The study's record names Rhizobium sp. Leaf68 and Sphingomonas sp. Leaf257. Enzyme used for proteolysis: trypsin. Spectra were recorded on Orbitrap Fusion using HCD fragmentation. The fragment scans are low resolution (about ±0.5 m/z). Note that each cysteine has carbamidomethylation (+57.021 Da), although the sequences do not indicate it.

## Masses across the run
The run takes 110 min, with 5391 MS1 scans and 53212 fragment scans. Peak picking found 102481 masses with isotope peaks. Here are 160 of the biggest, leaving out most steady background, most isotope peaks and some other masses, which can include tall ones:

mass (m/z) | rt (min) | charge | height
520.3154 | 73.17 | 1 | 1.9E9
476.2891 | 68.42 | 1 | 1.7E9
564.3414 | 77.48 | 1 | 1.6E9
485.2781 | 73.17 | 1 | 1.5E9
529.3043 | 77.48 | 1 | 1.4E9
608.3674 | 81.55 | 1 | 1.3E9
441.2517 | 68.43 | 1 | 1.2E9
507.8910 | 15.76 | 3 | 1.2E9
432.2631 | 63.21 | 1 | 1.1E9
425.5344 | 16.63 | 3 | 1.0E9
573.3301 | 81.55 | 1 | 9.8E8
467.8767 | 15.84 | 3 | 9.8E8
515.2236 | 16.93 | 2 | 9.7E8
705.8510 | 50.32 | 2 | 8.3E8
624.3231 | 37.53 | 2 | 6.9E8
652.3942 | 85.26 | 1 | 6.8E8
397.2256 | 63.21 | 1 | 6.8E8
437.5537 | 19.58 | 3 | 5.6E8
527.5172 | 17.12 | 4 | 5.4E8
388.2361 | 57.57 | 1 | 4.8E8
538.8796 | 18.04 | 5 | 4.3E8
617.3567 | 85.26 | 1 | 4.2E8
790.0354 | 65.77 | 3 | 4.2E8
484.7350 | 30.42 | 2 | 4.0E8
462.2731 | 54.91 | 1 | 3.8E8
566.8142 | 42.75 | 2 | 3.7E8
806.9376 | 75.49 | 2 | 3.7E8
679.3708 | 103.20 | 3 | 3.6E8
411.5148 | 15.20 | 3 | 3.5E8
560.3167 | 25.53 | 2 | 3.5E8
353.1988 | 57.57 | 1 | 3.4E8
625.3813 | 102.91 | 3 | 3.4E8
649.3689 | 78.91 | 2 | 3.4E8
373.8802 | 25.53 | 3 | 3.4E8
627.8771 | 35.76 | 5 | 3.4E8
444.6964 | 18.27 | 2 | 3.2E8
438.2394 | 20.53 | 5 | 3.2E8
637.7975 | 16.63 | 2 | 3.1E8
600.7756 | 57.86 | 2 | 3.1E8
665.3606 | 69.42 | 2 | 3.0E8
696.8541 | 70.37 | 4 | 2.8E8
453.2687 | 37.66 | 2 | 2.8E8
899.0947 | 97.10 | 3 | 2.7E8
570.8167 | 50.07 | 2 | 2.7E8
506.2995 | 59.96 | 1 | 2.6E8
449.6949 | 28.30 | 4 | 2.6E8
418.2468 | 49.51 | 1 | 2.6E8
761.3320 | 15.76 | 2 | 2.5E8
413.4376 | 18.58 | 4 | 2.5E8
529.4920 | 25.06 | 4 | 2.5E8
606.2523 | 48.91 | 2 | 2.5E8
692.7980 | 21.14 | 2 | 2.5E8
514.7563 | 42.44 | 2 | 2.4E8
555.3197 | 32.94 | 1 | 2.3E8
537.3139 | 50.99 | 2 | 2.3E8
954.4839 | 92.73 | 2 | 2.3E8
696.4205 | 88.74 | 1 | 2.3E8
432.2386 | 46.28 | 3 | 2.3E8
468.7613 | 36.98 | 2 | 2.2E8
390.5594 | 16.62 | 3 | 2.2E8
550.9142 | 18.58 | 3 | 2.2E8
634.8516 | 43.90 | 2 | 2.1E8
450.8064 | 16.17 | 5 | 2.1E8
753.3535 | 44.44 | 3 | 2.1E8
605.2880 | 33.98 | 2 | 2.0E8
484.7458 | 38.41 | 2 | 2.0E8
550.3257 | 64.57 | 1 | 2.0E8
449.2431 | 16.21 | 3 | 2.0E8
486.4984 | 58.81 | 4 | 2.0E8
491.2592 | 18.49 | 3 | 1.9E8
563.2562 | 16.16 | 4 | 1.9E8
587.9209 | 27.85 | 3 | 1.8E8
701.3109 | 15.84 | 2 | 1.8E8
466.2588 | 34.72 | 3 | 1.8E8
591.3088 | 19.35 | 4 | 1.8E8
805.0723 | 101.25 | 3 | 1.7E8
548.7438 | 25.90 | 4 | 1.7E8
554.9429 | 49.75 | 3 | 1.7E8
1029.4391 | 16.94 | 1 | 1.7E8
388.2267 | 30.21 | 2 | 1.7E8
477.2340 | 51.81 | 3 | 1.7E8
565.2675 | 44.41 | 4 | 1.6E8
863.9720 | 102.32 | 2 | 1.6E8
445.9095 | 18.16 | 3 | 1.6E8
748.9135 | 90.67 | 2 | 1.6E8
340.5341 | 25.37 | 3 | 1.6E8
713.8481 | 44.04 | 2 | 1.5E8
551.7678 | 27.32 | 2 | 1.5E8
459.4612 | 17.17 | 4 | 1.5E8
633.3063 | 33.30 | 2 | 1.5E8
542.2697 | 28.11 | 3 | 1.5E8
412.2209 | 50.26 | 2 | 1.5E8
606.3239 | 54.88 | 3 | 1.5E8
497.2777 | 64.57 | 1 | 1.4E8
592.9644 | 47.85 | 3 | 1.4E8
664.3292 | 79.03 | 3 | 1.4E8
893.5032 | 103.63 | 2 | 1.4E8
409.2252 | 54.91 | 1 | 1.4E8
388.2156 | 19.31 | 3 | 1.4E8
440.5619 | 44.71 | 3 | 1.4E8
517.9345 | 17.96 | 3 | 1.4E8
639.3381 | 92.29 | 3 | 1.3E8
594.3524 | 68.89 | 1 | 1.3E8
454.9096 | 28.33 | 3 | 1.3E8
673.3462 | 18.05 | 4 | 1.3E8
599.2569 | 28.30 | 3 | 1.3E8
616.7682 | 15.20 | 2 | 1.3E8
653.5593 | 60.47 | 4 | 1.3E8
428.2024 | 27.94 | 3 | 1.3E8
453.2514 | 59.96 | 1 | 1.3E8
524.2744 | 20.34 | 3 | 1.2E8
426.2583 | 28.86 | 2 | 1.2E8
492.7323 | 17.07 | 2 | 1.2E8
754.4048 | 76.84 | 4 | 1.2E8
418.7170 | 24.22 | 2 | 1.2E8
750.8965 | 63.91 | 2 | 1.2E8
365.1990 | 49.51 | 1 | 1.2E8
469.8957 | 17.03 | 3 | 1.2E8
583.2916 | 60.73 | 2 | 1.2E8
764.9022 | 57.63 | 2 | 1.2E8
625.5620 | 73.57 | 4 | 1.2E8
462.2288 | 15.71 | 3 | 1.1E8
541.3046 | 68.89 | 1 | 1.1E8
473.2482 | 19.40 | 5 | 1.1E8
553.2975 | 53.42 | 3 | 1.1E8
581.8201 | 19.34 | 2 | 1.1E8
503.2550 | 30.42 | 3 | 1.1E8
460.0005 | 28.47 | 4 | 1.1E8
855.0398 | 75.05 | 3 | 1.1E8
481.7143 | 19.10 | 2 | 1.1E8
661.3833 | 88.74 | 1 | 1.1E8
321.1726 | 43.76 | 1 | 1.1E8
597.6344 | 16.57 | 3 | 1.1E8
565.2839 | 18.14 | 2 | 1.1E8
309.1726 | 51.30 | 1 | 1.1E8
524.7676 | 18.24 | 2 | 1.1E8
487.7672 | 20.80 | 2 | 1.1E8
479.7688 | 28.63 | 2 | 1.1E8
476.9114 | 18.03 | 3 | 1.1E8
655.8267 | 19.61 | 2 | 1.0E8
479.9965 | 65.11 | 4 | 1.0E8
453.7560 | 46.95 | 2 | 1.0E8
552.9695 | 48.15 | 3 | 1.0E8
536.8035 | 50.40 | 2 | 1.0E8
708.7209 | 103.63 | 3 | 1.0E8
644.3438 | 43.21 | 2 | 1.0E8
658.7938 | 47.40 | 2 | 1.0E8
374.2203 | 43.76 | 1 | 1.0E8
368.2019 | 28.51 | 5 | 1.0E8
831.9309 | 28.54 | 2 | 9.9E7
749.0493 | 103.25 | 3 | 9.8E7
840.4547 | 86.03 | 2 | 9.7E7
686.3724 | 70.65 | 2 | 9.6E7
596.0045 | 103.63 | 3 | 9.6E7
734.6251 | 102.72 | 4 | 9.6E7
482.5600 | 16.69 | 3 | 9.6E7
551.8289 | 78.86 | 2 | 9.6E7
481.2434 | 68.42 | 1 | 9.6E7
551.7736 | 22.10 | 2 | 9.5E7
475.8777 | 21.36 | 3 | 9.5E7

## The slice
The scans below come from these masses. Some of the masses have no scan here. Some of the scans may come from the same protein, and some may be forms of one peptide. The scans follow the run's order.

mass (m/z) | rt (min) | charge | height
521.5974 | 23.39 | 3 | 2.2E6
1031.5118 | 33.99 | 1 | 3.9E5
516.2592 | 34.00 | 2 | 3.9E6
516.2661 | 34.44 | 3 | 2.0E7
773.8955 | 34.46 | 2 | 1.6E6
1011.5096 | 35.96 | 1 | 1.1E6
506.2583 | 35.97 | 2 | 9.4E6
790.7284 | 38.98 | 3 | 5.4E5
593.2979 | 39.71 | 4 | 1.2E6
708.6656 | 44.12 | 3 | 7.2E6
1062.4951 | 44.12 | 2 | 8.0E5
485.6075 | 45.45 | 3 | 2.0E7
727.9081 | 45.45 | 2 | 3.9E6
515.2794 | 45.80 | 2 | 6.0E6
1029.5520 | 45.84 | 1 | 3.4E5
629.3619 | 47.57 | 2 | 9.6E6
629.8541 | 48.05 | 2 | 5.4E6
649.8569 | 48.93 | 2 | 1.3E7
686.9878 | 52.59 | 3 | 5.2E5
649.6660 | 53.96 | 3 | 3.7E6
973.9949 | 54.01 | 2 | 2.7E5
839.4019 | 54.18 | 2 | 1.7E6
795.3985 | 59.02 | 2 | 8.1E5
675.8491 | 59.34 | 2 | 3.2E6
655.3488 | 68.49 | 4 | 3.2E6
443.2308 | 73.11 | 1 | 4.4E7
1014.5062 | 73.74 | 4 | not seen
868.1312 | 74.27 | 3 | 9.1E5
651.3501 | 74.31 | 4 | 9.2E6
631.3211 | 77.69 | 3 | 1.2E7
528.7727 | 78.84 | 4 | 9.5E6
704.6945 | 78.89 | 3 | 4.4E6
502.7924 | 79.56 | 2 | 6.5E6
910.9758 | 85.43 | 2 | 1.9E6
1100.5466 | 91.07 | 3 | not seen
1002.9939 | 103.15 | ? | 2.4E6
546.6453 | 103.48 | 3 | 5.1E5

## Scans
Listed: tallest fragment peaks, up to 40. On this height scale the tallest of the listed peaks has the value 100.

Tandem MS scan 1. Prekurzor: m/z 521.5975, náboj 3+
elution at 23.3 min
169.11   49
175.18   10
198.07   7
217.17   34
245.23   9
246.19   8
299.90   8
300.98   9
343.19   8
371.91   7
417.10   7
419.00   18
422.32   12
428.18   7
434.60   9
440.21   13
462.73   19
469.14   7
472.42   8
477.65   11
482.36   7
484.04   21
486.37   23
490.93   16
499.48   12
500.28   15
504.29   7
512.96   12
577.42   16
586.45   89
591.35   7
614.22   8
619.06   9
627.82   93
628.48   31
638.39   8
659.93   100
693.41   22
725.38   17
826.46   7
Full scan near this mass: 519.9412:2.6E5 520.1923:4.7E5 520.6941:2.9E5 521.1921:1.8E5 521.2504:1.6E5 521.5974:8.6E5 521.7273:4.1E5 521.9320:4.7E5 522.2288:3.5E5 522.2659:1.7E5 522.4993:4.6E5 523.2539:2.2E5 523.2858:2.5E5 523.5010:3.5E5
Proposed peptide: LMM(+15.99)EAQTSGVRPAR (0.99)
Identified fragments:
y1: 175.18
y3: 343.19
y4: 499.48
y5^2+: 299.90
y7^2+: 371.91
y8^2+: 422.32
y9^2+: 486.37
y11^2+: 586.45
y13^2+: 725.38
b2: 245.23
y4-17: 482.36
y6-17: 638.39
y8-17: 826.46
y10-18^2+: 512.96
y11-18^2+: 577.42
a2: 217.17

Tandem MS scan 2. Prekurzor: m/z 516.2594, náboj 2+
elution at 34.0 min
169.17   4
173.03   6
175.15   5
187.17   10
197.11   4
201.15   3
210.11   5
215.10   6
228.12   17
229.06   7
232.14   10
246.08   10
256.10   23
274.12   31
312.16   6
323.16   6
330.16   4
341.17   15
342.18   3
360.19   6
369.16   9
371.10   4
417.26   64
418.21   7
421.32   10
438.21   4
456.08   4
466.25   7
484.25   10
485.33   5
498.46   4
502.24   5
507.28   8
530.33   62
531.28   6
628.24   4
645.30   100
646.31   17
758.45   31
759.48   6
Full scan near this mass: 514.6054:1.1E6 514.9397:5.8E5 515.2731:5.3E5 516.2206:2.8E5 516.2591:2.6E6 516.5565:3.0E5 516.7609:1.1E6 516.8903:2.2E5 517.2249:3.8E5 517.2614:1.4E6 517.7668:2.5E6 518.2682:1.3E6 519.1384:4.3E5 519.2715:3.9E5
Proposed peptide: DGTLDLGQGR (0.99)
Identified fragments:
y1: 175.15
y2: 232.14
y3: 360.19
y4: 417.26
y5: 530.33
y6: 645.30
y6^2+: 323.16
y7: 758.45
b2: 173.03
b3: 274.12
b5: 502.24
y2-17: 215.10
y6-17: 628.24
y8-18^2+: 421.32
b3-18: 256.10
b4-18: 369.16
b5-18: 484.25
a3: 246.08
p-18^2+: 507.28
y4 isotope: 418.21
y5 isotope: 531.28
y6 isotope: 646.31
y7 isotope: 759.48

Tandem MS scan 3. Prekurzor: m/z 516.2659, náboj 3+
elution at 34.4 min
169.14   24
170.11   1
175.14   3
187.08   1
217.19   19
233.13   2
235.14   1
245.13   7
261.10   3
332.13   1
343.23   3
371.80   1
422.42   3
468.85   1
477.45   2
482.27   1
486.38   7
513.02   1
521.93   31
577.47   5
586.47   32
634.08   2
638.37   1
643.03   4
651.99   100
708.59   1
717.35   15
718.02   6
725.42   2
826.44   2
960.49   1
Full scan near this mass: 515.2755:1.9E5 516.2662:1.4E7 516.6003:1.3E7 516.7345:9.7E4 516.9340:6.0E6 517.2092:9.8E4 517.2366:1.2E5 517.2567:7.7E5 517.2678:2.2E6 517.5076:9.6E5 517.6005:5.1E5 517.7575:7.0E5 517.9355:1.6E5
Against scan 1, the neutral mass is about 15.99 Da lighter. Shared peaks include scan 1's b2, y1, y3, y8^2+, y9^2+ and y11^2+. Moved by the same mass, divided by the ion's charge: scan 1's y13^2+ to 717.35.
Proposed peptide: LMMEAQTSGVRPAR (0.99)
Identified fragments:
y1: 175.14
y3: 343.23
y8^2+: 422.42
y9^2+: 486.38
y10^2+: 521.93
y11^2+: 586.47
y12^2+: 651.99
y13^2+: 717.35
b2: 245.13
y8-17: 826.44
y11-18^2+: 577.47
a2: 217.19

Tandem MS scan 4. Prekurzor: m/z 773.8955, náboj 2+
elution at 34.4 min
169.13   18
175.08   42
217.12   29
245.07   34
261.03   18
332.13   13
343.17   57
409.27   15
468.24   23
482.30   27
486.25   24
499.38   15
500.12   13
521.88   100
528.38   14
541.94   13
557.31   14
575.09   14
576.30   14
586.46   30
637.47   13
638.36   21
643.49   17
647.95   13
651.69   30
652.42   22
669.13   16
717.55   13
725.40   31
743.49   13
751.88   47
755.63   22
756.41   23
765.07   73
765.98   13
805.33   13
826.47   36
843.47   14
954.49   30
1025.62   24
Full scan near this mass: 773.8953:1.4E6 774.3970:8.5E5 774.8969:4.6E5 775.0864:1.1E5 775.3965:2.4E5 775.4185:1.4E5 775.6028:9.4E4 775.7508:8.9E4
The same neutral mass as scan 3, in a different charge state and at about the same time. Shared peaks include that scan's b2, y1, y3, y9^2+, y10^2+, y11^2+ and y13^2+.
Proposed peptide: LMMEAQTSGVRPAR (0.99)
Identified fragments:
y1: 175.08
y3: 343.17
y4: 499.38
y8: 843.47
y9^2+: 486.25
y10^2+: 521.88
y11^2+: 586.46
y13^2+: 717.55
b2: 245.07
b5: 576.30
b7: 805.33
y4-17: 482.30
y6-18: 637.47
y6-17: 638.36
y7-17: 725.40
y8-17: 826.47
y9-17: 954.49
a2: 217.12
p-18^2+: 765.07

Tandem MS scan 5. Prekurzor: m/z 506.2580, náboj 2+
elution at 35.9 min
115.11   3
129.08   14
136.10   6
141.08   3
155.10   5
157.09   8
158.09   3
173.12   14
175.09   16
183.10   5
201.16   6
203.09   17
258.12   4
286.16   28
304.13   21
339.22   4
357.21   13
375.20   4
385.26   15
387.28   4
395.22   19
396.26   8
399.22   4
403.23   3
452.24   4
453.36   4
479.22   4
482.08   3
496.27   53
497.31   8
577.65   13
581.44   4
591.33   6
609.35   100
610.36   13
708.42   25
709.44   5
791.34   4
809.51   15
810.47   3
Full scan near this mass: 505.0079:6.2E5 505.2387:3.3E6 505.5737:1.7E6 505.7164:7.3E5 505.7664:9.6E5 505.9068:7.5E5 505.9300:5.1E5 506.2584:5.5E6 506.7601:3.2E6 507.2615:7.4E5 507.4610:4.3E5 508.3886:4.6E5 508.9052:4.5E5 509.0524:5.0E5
Proposed peptide: SDTVLTGYR (0.99)
Identified fragments:
y3: 395.22
y4: 496.27
y5: 609.35
y6: 708.42
y7: 809.51
b2: 203.09
b3: 304.13
b4: 403.23
y1-18: 157.09
y4-17: 479.22
y5-18: 591.33
b3-18: 286.16
b4-18: 385.26
a4: 375.20
y1 or a2: 175.09
immonium Y: 136.10
y5 isotope: 610.36
y6 isotope: 709.44
y7 isotope: 810.47

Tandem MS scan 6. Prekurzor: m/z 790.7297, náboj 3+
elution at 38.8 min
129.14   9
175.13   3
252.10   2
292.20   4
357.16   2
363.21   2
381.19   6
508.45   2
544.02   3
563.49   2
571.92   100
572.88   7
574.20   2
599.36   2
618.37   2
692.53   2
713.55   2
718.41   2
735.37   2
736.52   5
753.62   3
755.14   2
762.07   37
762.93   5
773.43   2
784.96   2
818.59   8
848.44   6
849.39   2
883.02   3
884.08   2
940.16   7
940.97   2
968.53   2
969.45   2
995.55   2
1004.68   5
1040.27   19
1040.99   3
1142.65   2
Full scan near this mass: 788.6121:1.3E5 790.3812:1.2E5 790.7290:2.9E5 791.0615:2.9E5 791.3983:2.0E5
Proposed peptide: YKAENELPPADPGREESQIAR (0.99)
Identified fragments:
y1: 175.13
y10: 1142.65
y10^2+: 571.92
y13^2+: 713.55
y14^2+: 762.07
y15^2+: 818.59
y16^2+: 883.02
y17^2+: 940.16
y18^2+: 1004.68
y19^2+: 1040.27
y20^3+: 736.52
b2: 292.20
b3: 363.21
b6: 735.37
b7: 848.44
p-18^3+: 784.96
b7 isotope: 849.39

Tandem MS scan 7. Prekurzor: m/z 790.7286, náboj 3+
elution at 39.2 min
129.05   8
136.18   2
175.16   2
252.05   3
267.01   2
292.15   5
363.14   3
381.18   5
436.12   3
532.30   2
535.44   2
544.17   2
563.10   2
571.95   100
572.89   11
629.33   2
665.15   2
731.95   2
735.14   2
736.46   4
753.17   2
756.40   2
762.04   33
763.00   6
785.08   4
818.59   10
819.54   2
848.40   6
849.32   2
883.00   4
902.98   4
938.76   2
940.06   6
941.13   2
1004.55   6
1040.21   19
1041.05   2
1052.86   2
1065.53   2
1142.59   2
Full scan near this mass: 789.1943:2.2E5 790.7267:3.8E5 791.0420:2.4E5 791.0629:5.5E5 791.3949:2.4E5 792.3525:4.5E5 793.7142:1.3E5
Same precursor as scan 6 and at about the same time. Recurring here: that scan's y10^2+, y14^2+, y15^2+, y16^2+, y17^2+, y18^2+, y19^2+ and y20^3+.
Proposed peptide: YKAENELPPADPGREESQIAR (0.99)
Identified fragments:
y1: 175.16
y10: 1142.59
y10^2+: 571.95
y11^2+: 629.33
y14^2+: 762.04
y15^2+: 818.59
y16^2+: 883.00
y17^2+: 940.06
y18^2+: 1004.55
y19^2+: 1040.21
y20^3+: 736.46
b2: 292.15
b3: 363.14
b6: 735.14
b7: 848.40
b7 isotope: 849.32

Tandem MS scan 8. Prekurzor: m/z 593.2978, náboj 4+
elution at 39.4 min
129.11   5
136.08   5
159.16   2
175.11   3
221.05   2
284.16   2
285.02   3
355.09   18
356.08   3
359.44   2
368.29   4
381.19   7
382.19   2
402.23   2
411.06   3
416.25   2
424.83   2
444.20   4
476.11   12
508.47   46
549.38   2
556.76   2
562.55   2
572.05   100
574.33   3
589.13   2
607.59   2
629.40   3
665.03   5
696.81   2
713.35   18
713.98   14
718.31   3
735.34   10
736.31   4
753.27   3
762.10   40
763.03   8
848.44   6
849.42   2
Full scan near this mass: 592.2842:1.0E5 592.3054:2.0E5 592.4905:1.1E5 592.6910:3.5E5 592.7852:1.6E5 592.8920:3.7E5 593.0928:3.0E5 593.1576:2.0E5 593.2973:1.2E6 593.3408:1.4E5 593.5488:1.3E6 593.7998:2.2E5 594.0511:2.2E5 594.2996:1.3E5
Same neutral mass as scan 7, at another charge and at about the same time. Shared peaks include that scan's b6, b7, y1, y10^2+, y11^2+ and y14^2+.
Proposed peptide: YKAENELPPADPGREESQIAR (0.99)
Identified fragments:
y1: 175.11
y5: 574.33
y10^2+: 572.05
y11^2+: 629.40
y12^2+: 665.03
y13^2+: 713.35
y13^3+: 476.11
y14^2+: 762.10
y14^3+: 508.47
b6: 735.34
b6^2+: 368.29
b7: 848.44
b7^2+: 424.83
b6-17: 718.31
b6 isotope: 736.31
b7 isotope: 849.42

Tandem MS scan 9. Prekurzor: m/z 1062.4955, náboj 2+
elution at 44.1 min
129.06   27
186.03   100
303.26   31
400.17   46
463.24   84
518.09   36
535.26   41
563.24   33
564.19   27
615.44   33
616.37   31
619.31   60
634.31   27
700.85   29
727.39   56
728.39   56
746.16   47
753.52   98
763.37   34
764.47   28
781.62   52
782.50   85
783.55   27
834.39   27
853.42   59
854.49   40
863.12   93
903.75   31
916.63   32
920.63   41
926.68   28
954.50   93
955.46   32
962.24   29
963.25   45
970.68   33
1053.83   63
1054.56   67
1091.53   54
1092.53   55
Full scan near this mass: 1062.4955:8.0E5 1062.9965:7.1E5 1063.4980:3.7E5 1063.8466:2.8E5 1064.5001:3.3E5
Proposed peptide: ANVDYAEAQAHTAYGVCGVK (0.99)
Identified fragments:
y3: 303.26
y4: 463.24
y6: 619.31
y7: 782.50
y8: 853.42
y9: 954.50
y10: 1091.53
y15^2+: 781.62
y16^2+: 863.12
y17^2+: 920.63
b2: 186.03
b4: 400.17
b5: 563.24
b6: 634.31
b7: 763.37
b8: 834.39
b9: 962.24
b14^2+: 753.52
y1-18: 129.06
a5: 535.26
p-18^2+: 1053.83
y7 isotope: 783.55
y8 isotope: 854.49
y9 isotope: 955.46

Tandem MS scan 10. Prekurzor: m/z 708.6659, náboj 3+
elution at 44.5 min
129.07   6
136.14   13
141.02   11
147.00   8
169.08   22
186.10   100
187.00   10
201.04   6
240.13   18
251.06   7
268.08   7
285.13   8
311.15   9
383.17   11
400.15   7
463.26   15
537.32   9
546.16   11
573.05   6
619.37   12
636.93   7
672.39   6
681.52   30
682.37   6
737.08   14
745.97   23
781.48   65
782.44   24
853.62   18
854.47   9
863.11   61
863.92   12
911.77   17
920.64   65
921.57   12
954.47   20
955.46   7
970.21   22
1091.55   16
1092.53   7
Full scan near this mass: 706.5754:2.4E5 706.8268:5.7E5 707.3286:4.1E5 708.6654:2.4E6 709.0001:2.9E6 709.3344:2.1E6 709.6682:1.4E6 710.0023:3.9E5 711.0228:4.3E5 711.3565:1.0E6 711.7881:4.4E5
Same neutral mass as scan 9, in a different charge state and at about the same time. The peaks in common include scan 9's y4, y6, y7, y9, y10, y15^2+, y16^2+ and y17^2+.
Proposed peptide: ANVDYAEAQAHTAYGVCGVK (0.99)
Identified fragments:
y1: 147.00
y4: 463.26
y6: 619.37
y7: 782.44
y9: 954.47
y10: 1091.55
y13^2+: 681.52
y14^2+: 745.97
y15^2+: 781.48
y16^2+: 863.11
y17^2+: 920.64
y18^2+: 970.21
b2: 186.10
b4: 400.15
y1-18: 129.07
y10-18^2+: 537.32
y11-18^2+: 573.05
y14-18^2+: 737.08
b2-17: 169.08
b3-17: 268.08
b4-17: 383.17
y10^2+ or b5-17: 546.16
b17^2+ or y17-18^2+: 911.77
immonium Y: 136.14
y9 isotope: 955.46
y10 isotope: 1092.53

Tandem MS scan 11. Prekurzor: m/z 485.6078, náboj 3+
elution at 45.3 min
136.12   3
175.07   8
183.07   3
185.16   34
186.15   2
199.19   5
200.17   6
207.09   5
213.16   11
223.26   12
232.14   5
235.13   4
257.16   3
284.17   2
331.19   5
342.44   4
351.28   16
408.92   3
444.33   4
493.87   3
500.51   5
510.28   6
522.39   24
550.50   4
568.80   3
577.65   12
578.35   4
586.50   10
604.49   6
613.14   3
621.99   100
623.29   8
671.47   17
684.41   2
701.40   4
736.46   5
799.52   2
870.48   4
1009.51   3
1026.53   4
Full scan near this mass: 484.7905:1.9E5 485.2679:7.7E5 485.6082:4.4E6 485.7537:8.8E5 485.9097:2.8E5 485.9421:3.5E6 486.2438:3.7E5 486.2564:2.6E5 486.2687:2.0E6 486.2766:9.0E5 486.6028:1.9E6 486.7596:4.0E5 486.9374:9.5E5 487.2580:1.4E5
Proposed peptide: LVAQGVADQLERR (0.99)
Identified fragments:
y1: 175.07
y2: 331.19
y5: 701.40
y5^2+: 351.28
y7^2+: 444.33
y8^2+: 493.87
y9^2+: 522.39
y10^2+: 586.50
y11^2+: 621.99
y12^2+: 671.47
b2: 213.16
b3: 284.17
y5-17: 684.41
y7-17: 870.48
y9-17: 1026.53
b8-18: 736.46
a2: 185.16
y10-18^2+ or y10-17^2+: 577.65

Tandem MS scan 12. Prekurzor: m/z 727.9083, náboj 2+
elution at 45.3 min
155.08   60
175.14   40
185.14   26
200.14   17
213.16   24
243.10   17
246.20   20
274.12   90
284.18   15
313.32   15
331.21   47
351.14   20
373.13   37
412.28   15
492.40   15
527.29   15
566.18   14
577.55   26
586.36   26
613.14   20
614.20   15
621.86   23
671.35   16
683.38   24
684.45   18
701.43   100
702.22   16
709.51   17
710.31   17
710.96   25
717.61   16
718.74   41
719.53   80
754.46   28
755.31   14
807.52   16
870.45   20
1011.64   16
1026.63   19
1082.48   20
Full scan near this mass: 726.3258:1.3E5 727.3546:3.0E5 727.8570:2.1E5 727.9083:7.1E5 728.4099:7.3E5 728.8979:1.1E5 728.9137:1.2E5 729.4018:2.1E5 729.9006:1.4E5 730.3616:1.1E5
Same neutral mass as scan 11, in a different charge state and at about the same time. Shared peaks include that scan's b2, b3, y1, y2, y5, y10^2+, y11^2+ and y12^2+.
Proposed peptide: LVAQGVADQLERR (0.99)
Identified fragments:
y1: 175.14
y2: 331.21
y5: 701.43
y10^2+: 586.36
y11^2+: 621.86
y12^2+: 671.35
b2: 213.16
b3: 284.18
b4: 412.28
b8: 754.46
y2-18: 313.32
y5-18: 683.38
y7-17: 870.45
y9-17: 1026.63
a2: 185.14
p-18^2+: 718.74
b8 isotope: 755.31

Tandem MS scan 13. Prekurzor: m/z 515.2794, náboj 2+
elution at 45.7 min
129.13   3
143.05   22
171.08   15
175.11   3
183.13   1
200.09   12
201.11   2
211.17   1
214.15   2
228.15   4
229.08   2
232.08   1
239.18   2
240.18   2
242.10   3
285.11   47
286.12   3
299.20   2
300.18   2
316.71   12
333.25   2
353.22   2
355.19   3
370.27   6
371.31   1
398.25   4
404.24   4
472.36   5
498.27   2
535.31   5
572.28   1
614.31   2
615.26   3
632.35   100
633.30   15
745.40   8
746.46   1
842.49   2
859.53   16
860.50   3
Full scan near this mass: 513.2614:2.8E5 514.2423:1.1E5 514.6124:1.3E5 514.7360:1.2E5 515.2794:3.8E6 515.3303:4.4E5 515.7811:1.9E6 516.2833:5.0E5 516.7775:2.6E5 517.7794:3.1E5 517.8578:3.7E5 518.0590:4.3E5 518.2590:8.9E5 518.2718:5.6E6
Proposed peptide: AVNLPMATGR (0.99)
Identified fragments:
y1: 175.11
y3: 333.25
y4: 404.24
y5: 535.31
y6: 632.35
y6^2+: 316.71
y7: 745.40
y8: 859.53
b2: 171.08
b3: 285.11
b4: 398.25
y2-18: 214.15
y6-17: 615.26
a2: 143.05
a4: 370.27
y6 isotope: 633.30
y7 isotope: 746.46
y8 isotope: 860.50

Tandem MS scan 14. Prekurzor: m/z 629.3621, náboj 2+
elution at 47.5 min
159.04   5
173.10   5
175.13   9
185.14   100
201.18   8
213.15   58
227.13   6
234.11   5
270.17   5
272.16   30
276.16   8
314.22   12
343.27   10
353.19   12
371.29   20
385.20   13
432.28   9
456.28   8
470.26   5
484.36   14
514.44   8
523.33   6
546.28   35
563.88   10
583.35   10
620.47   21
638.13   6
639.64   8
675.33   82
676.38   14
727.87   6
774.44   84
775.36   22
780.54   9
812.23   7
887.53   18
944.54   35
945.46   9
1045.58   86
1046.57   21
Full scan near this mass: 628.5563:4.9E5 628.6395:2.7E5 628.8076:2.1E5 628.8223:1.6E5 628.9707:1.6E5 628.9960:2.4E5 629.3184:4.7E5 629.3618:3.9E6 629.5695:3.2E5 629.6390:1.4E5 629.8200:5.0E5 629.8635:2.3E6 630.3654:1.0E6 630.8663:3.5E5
Proposed peptide: IVTGLVENGVTR (0.99)
Identified fragments:
y1: 175.13
y2: 276.16
y4: 432.28
y5: 546.28
y6: 675.33
y7: 774.44
y8: 887.53
y9: 944.54
y10: 1045.58
y10^2+: 523.33
b2: 213.15
b3: 314.22
b4: 371.29
b5: 484.36
b6: 583.35
y10-18^2+: 514.44
y11-18^2+: 563.88
b4-18: 353.19
a2: 185.14
a4: 343.27
a5: 456.28
p-18^2+: 620.47
y6 isotope: 676.38
y7 isotope: 775.36
y9 isotope: 945.46
y10 isotope: 1046.57

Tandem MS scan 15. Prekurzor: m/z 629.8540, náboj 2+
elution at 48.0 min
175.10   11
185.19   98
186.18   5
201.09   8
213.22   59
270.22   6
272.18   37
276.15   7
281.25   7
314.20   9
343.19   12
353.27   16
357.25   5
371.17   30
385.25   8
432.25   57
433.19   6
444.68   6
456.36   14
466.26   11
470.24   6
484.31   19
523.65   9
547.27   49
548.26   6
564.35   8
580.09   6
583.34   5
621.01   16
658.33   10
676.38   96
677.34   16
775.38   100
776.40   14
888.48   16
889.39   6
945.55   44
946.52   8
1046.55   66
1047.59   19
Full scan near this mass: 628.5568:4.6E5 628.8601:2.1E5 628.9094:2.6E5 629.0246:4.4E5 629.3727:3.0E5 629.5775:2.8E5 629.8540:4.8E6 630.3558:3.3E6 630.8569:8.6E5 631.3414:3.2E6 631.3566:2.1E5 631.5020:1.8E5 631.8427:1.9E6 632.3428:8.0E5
Compared with scan 14, the neutral mass is about 0.98 Da heavier. The peaks in common include scan 14's b3, b4, b5, b6, y1, y2, y4 and y10^2+.
Proposed peptide: IVTGLVEN(+0.98)GVTR (0.98)
Identified fragments:
y1: 175.10
y2: 276.15
y4: 432.25
y5: 547.27
y6: 676.38
y7: 775.38
y8: 888.48
y8^2+: 444.68
y9: 945.55
y10: 1046.55
y10^2+: 523.65
b2: 213.22
b3: 314.20
b4: 371.17
b5: 484.31
b6: 583.34
y3-18: 357.25
y6-18: 658.33
y11-18^2+: 564.35
b4-18: 353.27
b5-18: 466.26
a2: 185.19
a4: 343.19
a5: 456.36
p-18^2+: 621.01
y4 isotope: 433.19
y5 isotope: 548.26
y6 isotope: 677.34
y7 isotope: 776.40
y8 isotope: 889.39
y9 isotope: 946.52
y10 isotope: 1047.59

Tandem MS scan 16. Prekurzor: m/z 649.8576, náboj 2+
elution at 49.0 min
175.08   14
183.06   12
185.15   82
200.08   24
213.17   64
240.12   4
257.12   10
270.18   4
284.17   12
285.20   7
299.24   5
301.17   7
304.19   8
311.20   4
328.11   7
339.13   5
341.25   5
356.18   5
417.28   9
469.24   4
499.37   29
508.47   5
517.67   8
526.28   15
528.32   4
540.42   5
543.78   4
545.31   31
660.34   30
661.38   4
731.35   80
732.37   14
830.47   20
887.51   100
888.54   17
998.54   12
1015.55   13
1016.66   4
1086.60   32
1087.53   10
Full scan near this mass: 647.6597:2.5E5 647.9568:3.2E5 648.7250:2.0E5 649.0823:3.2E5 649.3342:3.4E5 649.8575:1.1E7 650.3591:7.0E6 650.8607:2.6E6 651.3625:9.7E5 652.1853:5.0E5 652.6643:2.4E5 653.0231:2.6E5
Relative to scan 11, the neutral mass is about 156.10 Da lighter. Shared peaks include that scan's b2, b3 and y1. Shifted by that mass, divided by the ion's charge: that scan's y5 to 545.31 (y4 here), y10^2+ to 508.47 (y9^2+ here), y11^2+ to 543.78 (y10^2+ here).
Proposed peptide: LVAQGVADQLER (0.99)
Identified fragments:
y1: 175.08
y2: 304.19
y3: 417.28
y4: 545.31
y5: 660.34
y6: 731.35
y7: 830.47
y8: 887.51
y9: 1015.55
y9^2+: 508.47
y10: 1086.60
y10^2+: 543.78
b2: 213.17
b3: 284.17
b5: 469.24
y4-17: 528.32
y9-17: 998.54
y9-18^2+: 499.37
a2: 185.15
a6: 540.42
y5 isotope: 661.38
y6 isotope: 732.37
y8 isotope: 888.54
y9 isotope: 1016.66
y10 isotope: 1087.53

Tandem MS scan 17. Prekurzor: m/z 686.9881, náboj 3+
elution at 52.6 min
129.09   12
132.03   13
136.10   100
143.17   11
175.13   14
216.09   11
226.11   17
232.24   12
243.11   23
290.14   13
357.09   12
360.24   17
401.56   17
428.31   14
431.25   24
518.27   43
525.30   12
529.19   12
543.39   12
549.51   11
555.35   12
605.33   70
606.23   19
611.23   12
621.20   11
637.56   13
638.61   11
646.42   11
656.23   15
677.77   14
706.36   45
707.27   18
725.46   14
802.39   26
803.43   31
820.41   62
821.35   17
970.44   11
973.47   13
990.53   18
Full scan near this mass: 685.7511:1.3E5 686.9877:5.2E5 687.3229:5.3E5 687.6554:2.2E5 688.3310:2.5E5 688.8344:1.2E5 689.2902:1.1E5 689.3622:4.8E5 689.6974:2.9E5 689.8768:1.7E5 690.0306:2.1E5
Proposed peptide: unknown

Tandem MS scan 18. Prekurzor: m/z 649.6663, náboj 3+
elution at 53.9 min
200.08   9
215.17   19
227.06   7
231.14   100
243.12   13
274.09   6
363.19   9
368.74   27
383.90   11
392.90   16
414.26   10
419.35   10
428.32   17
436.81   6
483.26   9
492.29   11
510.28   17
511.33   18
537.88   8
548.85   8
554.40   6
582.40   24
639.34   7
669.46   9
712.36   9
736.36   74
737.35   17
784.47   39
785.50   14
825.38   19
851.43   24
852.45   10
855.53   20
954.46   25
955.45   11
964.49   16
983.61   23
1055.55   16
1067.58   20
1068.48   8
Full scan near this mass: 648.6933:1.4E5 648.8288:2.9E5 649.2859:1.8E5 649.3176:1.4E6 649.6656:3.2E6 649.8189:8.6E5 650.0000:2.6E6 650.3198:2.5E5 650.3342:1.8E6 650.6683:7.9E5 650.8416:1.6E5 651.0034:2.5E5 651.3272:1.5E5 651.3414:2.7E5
Proposed peptide: LRQLASDAQLDPEFSEK (0.99)
Identified fragments:
y3: 363.19
y4: 510.28
y5: 639.34
y6: 736.36
y6^2+: 368.74
y7: 851.43
y8: 964.49
b4: 511.33
b5: 582.40
b6: 669.46
b7: 784.47
b7^2+: 392.90
b8: 855.53
b8^2+: 428.32
b9: 983.61
b10^2+: 548.85
y9-18^2+: 537.88
b8-18^2+: 419.35
a5: 554.40
b9^2+ or y4-18: 492.29
y6 isotope: 737.35
b7 isotope: 785.50
y7 isotope: 852.45

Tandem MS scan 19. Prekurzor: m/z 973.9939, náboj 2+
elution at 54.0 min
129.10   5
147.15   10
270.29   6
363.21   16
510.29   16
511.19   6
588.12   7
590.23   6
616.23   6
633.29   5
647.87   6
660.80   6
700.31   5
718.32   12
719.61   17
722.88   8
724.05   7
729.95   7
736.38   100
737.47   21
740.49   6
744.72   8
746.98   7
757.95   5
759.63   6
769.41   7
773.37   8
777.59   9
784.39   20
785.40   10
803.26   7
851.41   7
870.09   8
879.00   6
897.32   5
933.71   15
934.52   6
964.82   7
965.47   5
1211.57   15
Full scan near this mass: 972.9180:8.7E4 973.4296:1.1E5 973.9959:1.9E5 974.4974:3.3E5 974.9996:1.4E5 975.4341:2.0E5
The same neutral mass as scan 18, in a different charge state and at about the same time. Shared peaks include that scan's b7, y3, y4, y6 and y7.
Proposed peptide: LRQLASDAQLDPEFSEK (0.99)
Identified fragments:
y1: 147.15
y3: 363.21
y4: 510.29
y6: 736.38
y7: 851.41
b2: 270.29
b7: 784.39
b11: 1211.57
b13^2+: 719.61
y1-18: 129.10
y6-18: 718.32
y4 isotope: 511.19
y6 isotope: 737.47
b7 isotope: 785.40

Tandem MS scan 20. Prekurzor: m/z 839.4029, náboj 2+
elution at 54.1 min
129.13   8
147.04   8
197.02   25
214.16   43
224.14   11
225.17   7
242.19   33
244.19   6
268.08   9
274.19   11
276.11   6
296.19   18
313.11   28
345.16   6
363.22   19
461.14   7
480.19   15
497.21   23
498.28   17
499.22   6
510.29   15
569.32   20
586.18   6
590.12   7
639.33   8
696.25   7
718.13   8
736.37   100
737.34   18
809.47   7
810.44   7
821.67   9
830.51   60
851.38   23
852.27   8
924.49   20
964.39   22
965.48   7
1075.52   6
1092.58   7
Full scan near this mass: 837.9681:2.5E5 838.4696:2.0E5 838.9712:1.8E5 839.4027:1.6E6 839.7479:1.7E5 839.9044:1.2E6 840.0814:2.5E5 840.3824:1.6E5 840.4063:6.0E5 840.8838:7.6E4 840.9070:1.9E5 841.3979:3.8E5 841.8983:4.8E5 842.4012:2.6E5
Relative to scan 19, this peptide measures about 269.18 Da lighter. The peaks in common include scan 19's y1, y3, y4, y6 and y7.
Proposed peptide: QLASDAQLDPEFSEK (0.99)
Identified fragments:
y1: 147.04
y2: 276.11
y3: 363.22
y4: 510.29
y5: 639.33
y6: 736.37
y7: 851.38
y8: 964.39
y9: 1092.58
b2: 242.19
b3: 313.11
b6: 586.18
y1-18: 129.13
y3-18: 345.16
y9-17: 1075.52
b2-18: 224.14
b3-17: 296.19
b5-18: 497.21
b6-17: 569.32
b7-18: 696.25
b8-18: 809.47
b8-17: 810.44
b9-18: 924.49
a2: 214.16
p-18^2+: 830.51
y6 isotope: 737.34
y7 isotope: 852.27
y8 isotope: 965.48

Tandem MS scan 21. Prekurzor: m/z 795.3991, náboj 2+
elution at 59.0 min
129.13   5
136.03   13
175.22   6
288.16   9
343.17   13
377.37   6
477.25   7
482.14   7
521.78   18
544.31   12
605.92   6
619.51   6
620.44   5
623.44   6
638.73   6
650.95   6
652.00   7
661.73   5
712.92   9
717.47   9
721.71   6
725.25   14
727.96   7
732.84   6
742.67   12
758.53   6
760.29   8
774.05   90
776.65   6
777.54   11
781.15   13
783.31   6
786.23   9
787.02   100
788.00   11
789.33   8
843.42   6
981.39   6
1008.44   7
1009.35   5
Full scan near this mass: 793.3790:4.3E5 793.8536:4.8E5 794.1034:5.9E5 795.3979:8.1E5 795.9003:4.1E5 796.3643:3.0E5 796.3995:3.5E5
Compared with scan 4, this peptide measures about 43.01 Da heavier. The peaks in common include scan 4's y1, y3, y8, y10^2+ and y13^2+. Moved by the same mass: scan 4's b2 to 288.16, b5 to 619.51.
Proposed peptide: (+43.01)-LMMEAQTSGVRPAR (0.85)
Identified fragments:
y1: 175.22
y3: 343.17
y7: 742.67
y8: 843.42
y10^2+: 521.78
y12^2+: 652.00
y13^2+: 717.47
b2: 288.16
b5: 619.51
a1: 129.13
p-18^2+: 786.23

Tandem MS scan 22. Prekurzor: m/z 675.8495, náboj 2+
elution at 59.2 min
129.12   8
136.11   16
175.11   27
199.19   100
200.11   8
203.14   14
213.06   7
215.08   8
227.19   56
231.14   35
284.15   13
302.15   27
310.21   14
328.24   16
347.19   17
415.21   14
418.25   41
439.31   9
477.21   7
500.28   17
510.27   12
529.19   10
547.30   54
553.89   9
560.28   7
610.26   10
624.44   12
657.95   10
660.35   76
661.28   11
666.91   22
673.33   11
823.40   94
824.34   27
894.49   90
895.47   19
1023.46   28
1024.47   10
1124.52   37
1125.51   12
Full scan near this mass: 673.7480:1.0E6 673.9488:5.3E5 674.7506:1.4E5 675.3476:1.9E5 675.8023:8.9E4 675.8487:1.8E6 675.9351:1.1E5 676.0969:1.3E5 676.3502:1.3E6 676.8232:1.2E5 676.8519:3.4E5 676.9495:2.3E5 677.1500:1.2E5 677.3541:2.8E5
Proposed peptide: LLTEAYLEAGDR (0.99)
Identified fragments:
y1: 175.11
y3: 347.19
y4: 418.25
y5: 547.30
y6: 660.35
y7: 823.40
y8: 894.49
y9: 1023.46
y10: 1124.52
b2: 227.19
b3: 328.24
y5-18: 529.19
y10-18^2+: 553.89
b3-18: 310.21
b4-18: 439.31
b5-18: 510.27
b6-18: 673.33
a2: 199.19
a5: 500.28
p-18^2+: 666.91
immonium Y: 136.11
y6 isotope: 661.28
y7 isotope: 824.34
y8 isotope: 895.47
y9 isotope: 1024.47
y10 isotope: 1125.51

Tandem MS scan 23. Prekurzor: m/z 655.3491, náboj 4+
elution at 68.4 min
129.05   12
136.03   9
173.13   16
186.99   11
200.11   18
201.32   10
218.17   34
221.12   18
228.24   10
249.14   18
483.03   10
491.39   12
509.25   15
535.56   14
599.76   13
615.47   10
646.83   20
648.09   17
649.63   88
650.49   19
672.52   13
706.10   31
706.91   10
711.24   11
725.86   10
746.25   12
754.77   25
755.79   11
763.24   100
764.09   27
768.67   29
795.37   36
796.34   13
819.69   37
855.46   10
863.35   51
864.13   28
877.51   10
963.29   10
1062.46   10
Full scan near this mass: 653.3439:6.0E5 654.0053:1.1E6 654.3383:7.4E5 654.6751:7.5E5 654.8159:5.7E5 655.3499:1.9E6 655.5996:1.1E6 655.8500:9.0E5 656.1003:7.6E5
Proposed peptide: LGSM(+15.99)TSSDVSLNIVEIRKPEIDAK (0.90)
Identified fragments:
y2: 218.17
y6: 672.52
y9^2+: 535.56
y12^2+: 706.10
y13^2+: 763.24
y13^3+: 509.25
y14^2+: 819.69
y15^2+: 863.35
b8: 795.37
b10^2+: 491.39
b14^2+: 711.24
y1-18: 129.05
y2-18: 200.11
y11^2+ or b18^3+: 649.63
b8 isotope: 796.34

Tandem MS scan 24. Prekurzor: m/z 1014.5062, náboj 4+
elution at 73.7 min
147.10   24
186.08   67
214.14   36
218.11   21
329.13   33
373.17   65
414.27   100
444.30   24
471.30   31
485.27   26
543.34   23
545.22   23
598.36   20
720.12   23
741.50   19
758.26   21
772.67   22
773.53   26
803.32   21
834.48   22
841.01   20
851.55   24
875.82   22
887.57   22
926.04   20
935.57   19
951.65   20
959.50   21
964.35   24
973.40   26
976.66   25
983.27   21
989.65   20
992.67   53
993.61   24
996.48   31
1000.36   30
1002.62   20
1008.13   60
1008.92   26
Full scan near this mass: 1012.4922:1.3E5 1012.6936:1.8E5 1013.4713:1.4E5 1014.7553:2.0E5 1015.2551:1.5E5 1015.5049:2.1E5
Proposed peptide: no peptide assigned

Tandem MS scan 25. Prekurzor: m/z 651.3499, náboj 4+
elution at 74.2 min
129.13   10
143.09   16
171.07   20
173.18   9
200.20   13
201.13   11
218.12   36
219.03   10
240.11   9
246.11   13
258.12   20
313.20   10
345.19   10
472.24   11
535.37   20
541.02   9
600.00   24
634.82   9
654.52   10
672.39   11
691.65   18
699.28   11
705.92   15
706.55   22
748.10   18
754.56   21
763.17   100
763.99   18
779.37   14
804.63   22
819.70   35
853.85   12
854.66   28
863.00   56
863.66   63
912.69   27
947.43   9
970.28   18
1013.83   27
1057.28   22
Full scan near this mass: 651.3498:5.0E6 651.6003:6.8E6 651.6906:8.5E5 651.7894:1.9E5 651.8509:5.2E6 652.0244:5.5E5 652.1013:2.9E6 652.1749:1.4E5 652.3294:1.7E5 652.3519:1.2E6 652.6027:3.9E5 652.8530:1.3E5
Compared with scan 23, the neutral mass is about 16.00 Da lighter. Shared peaks include that scan's y2, y6, y9^2+, y12^2+, y13^2+, y14^2+ and y15^2+. Shifted by that mass: scan 23's b8 to 779.37.
Proposed peptide: LGSMTSSDVSLNIVEIRKPEIDAK (0.99)
Identified fragments:
y2: 218.12
y6: 672.39
y9^2+: 535.37
y10^2+: 600.00
y12^2+: 705.92
y13^2+: 763.17
y14^2+: 819.70
y15^2+: 863.00
y16^2+: 912.69
y17^2+: 970.28
y18^2+: 1013.83
y19^2+: 1057.28
b2: 171.07
b3: 258.12
b8: 779.37
y1-18: 129.13
y2-18: 200.20
b3-18: 240.11
b5-18: 472.24
b10-18: 947.43
a2: 143.09

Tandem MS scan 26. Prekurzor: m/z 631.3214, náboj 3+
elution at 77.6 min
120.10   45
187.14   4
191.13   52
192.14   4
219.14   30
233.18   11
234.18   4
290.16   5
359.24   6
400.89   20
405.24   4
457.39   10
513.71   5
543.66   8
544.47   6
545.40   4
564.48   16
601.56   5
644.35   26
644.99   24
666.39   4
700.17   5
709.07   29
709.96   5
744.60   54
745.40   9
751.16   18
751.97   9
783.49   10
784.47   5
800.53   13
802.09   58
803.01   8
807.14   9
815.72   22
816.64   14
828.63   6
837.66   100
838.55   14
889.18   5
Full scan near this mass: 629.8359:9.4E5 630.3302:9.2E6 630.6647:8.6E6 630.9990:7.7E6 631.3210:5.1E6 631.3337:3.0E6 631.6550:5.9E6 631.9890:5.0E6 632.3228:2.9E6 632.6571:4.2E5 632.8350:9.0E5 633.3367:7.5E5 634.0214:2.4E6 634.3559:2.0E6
Proposed peptide: AFADAECTILPGFARPR (0.99)
Identified fragments:
y7: 800.53
y7^2+: 400.89
y8^2+: 457.39
y9^2+: 513.71
y10^2+: 564.48
y11^2+: 644.35
y12^2+: 709.07
y13^2+: 744.60
y14^2+: 802.09
y15^2+: 837.66
b2: 219.14
b3: 290.16
b4: 405.24
y7-17: 783.49
y15-18^2+: 828.63
a2: 191.13
immonium F: 120.10
y7-17 isotope: 784.47

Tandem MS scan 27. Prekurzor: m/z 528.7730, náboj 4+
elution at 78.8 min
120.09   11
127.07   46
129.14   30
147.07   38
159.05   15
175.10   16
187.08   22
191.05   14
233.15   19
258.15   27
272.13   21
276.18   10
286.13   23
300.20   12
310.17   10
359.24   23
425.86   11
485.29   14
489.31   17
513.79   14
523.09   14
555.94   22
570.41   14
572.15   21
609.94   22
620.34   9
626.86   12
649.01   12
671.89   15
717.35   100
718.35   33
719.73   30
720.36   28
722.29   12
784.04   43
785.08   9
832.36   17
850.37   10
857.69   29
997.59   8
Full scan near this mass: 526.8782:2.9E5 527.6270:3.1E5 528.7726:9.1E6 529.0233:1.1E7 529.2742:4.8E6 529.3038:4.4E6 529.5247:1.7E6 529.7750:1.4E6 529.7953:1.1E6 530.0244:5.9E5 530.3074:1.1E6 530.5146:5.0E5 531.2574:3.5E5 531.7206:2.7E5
Proposed peptide: VWIFKGEILGHDPMAQDR (0.99)
Identified fragments:
y1: 175.10
y4: 489.31
y5: 620.34
y6: 717.35
y6^2+: 359.24
y7: 832.36
y8^2+: 485.29
y9^2+: 513.79
y10^2+: 570.41
y11^2+: 626.86
y13^2+: 719.73
y14^2+: 784.04
y14^3+: 523.09
y15^2+: 857.69
y16^3+: 609.94
y17^3+: 671.89
b2: 286.13
y2-18: 272.13
a2: 258.15
y15^3+ or b10^2+: 572.15
immonium F: 120.09
immonium W: 159.05
y6 isotope: 718.35

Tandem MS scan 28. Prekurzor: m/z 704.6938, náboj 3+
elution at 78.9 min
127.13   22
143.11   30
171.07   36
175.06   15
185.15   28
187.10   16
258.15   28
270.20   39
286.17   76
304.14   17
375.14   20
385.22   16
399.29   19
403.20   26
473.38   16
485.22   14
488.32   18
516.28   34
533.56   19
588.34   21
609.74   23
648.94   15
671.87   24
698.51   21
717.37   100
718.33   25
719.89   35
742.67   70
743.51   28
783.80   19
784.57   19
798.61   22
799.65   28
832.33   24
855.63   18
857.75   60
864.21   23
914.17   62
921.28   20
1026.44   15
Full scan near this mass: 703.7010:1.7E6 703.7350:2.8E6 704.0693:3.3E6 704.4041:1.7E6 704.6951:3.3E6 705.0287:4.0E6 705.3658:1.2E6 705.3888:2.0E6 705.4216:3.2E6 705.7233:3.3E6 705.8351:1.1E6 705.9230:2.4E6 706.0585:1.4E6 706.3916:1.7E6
Same neutral mass as scan 27, at another charge and at about the same time. The peaks in common include scan 27's y6, y7, y8^2+, y13^2+, y14^2+, y15^2+, y16^3+ and y17^3+.
Proposed peptide: VWIFKGEILGHDPMAQDR (0.99)
Identified fragments:
y1: 175.06
y6: 717.37
y7: 832.33
y8^2+: 485.22
y9: 1026.44
y13^2+: 719.89
y14^2+: 783.80
y15^2+: 857.75
y16^2+: 914.17
y16^3+: 609.74
y17^3+: 671.87
b2: 286.17
b3: 399.29
b12^2+: 698.51
a2: 258.15
y6 isotope: 718.33

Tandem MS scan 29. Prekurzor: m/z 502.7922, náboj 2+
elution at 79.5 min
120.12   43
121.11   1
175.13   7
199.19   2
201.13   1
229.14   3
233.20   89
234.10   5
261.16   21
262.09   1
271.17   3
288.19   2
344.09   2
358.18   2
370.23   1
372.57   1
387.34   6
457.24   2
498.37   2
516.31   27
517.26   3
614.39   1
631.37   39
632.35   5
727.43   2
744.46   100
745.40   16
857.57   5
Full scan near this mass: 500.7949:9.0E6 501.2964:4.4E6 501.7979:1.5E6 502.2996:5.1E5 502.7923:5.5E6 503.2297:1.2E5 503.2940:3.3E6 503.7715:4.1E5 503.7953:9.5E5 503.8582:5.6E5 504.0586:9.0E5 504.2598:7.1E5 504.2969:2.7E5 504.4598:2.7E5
Proposed peptide: FIIDEVIR (0.99)
Identified fragments:
y1: 175.13
y2: 288.19
y3: 387.34
y4: 516.31
y5: 631.37
y6: 744.46
y7: 857.57
b2: 261.16
y2-17: 271.17
y3-17: 370.23
y4-18: 498.37
y6-17: 727.43
a2: 233.20
y4 isotope: 517.26
y5 isotope: 632.35
y6 isotope: 745.40

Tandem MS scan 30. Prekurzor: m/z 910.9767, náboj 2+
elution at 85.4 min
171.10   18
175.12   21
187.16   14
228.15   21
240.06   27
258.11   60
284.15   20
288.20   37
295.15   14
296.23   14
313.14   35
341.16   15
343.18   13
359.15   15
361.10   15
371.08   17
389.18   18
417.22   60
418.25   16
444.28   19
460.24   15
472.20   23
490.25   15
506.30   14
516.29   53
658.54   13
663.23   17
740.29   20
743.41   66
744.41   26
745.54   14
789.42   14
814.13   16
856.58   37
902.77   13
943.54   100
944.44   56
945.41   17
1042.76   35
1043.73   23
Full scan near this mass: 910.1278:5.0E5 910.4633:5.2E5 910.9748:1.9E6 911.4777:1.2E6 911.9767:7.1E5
Proposed peptide: LGSMTSSDVSLNIVEIR (0.99)
Identified fragments:
y1: 175.12
y2: 288.20
y3: 417.22
y4: 516.29
y6: 743.41
y7: 856.58
y8: 943.54
y9: 1042.76
b2: 171.10
b3: 258.11
b4: 389.18
b5: 490.25
b3-18: 240.06
b4-18: 371.08
b5-18: 472.20
a4: 361.10
y3 isotope: 418.25
y6 isotope: 744.41
y8 isotope: 944.44
y9 isotope: 1043.73

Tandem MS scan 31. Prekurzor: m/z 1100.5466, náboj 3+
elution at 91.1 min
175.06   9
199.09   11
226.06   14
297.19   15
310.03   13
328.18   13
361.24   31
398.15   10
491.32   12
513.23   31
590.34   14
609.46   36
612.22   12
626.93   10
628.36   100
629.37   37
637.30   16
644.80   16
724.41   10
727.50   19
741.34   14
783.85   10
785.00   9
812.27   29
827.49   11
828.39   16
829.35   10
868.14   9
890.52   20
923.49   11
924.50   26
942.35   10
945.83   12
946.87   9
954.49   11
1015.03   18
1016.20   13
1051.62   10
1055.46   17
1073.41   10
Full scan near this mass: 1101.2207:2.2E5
Proposed peptide: unidentified

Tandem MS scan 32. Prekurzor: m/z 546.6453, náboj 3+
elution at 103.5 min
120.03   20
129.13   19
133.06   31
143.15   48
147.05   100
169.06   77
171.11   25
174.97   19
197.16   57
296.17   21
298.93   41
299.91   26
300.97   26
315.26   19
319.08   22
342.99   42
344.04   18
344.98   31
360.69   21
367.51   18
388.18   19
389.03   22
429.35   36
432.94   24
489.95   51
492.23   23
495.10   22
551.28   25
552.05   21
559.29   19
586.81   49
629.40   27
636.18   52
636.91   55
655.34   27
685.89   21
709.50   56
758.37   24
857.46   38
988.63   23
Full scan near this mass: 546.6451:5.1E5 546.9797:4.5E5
Proposed peptide: AVPVVALMVEHGIFR (0.99)
Identified fragments:
y1: 174.97
y4: 492.23
y5: 629.40
y5^2+: 315.26
y6: 758.37
y7: 857.46
y7^2+: 429.35
y8: 988.63
y8^2+: 495.10
y9^2+: 551.28
y10^2+: 586.81
y11^2+: 636.18
y12^2+: 685.89
y13^3+: 489.95
b2: 171.11
a2: 143.15
immonium F: 120.03

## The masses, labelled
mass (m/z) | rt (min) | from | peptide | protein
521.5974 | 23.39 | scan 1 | LMM(+15.99)EAQTSGVRPAR | rpsC
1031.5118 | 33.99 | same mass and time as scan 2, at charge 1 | DGTLDLGQGR | Protein-L-isoaspartate O-methyltransferase (A0ABU5LVL2)
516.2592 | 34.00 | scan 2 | DGTLDLGQGR | Protein-L-isoaspartate O-methyltransferase (A0ABU5LVL2)
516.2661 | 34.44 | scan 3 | LMMEAQTSGVRPAR | rpsC
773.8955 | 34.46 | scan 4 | LMMEAQTSGVRPAR | rpsC
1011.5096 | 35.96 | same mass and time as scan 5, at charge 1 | SDTVLTGYR | chorismate mutase (A0ABU5LS32)
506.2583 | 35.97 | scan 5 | SDTVLTGYR | chorismate mutase (A0ABU5LS32)
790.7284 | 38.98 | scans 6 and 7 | YKAENELPPADPGREESQIAR | chorismate mutase (A0ABU5LS32)
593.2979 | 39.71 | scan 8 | YKAENELPPADPGREESQIAR | chorismate mutase (A0ABU5LS32)
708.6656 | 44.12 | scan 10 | ANVDYAEAQAHTAYGVCGVK | rpsC
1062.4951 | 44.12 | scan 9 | ANVDYAEAQAHTAYGVCGVK | rpsC
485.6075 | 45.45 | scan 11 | LVAQGVADQLERR | rpsC
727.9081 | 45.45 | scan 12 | LVAQGVADQLERR | rpsC
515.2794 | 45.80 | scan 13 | AVNLPMATGR | Protein-L-isoaspartate O-methyltransferase (A0ABU5LVL2)
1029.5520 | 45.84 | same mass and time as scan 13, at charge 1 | AVNLPMATGR | Protein-L-isoaspartate O-methyltransferase (A0ABU5LVL2)
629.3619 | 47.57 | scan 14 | IVTGLVENGVTR | Protein-L-isoaspartate O-methyltransferase (A0ABU5LVL2)
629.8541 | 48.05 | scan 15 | IVTGLVEN(+0.98)GVTR | Protein-L-isoaspartate O-methyltransferase (A0ABU5LVL2)
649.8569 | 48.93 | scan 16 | LVAQGVADQLER | rpsC
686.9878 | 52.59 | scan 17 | unassigned | -
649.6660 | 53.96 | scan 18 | LRQLASDAQLDPEFSEK | chorismate mutase (A0ABU5LS32)
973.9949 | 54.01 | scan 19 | LRQLASDAQLDPEFSEK | chorismate mutase (A0ABU5LS32)
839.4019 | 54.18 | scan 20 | QLASDAQLDPEFSEK | chorismate mutase (A0ABU5LS32)
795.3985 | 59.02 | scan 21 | (+43.01)-LMMEAQTSGVRPAR | rpsC
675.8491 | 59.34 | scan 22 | LLTEAYLEAGDR | Protein-L-isoaspartate O-methyltransferase (A0ABU5LVL2)
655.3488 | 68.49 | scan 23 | LGSM(+15.99)TSSDVSLNIVEIRKPEIDAK | rpsC
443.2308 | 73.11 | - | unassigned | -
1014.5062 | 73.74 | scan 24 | unassigned | -
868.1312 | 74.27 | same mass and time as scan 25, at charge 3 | LGSMTSSDVSLNIVEIRKPEIDAK | rpsC
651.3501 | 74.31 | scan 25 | LGSMTSSDVSLNIVEIRKPEIDAK | rpsC
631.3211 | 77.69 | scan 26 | AFADAECTILPGFARPR | Protein-L-isoaspartate O-methyltransferase (A0ABU5LVL2)
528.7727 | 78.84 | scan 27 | VWIFKGEILGHDPMAQDR | rpsC
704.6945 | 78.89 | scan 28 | VWIFKGEILGHDPMAQDR | rpsC
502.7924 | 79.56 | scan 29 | FIIDEVIR | chorismate mutase (A0ABU5LS32)
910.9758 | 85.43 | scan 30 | LGSMTSSDVSLNIVEIR | rpsC
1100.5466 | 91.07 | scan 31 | unassigned | -
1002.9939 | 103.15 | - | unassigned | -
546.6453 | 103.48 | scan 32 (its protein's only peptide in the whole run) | AVPVVALMVEHGIFR | Polynucleotide adenylyltransferase (A0A147I064) (rests on one peptide)

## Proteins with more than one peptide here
- Scans 1, 3, 4, 9, 10, 11, 12, 16, 21, 23, 25, 27, 28 and 30: 7 peptides of 30S ribosomal protein S3 (rpsC, A0ABU5LVW4, Sphingomonas sanguinis). These scans cover residues 91-127 and 180-231 of its 236 residues.
- Scans 2, 13, 14, 15, 22 and 26: 5 peptides of Protein-L-isoaspartate O-methyltransferase (N4G62_18245, A0ABU5LVL2, Sphingomonas sanguinis). These scans cover residues 57-88, 176-187 and 202-218 of its 222 residues.
- Scans 5, 6, 7, 8, 18, 19, 20 and 29: 5 peptides of chorismate mutase (N4G62_11810, A0ABU5LS32, Sphingomonas sanguinis). These scans cover residues 2-10, 37-74 and 78-85 of its 92 residues.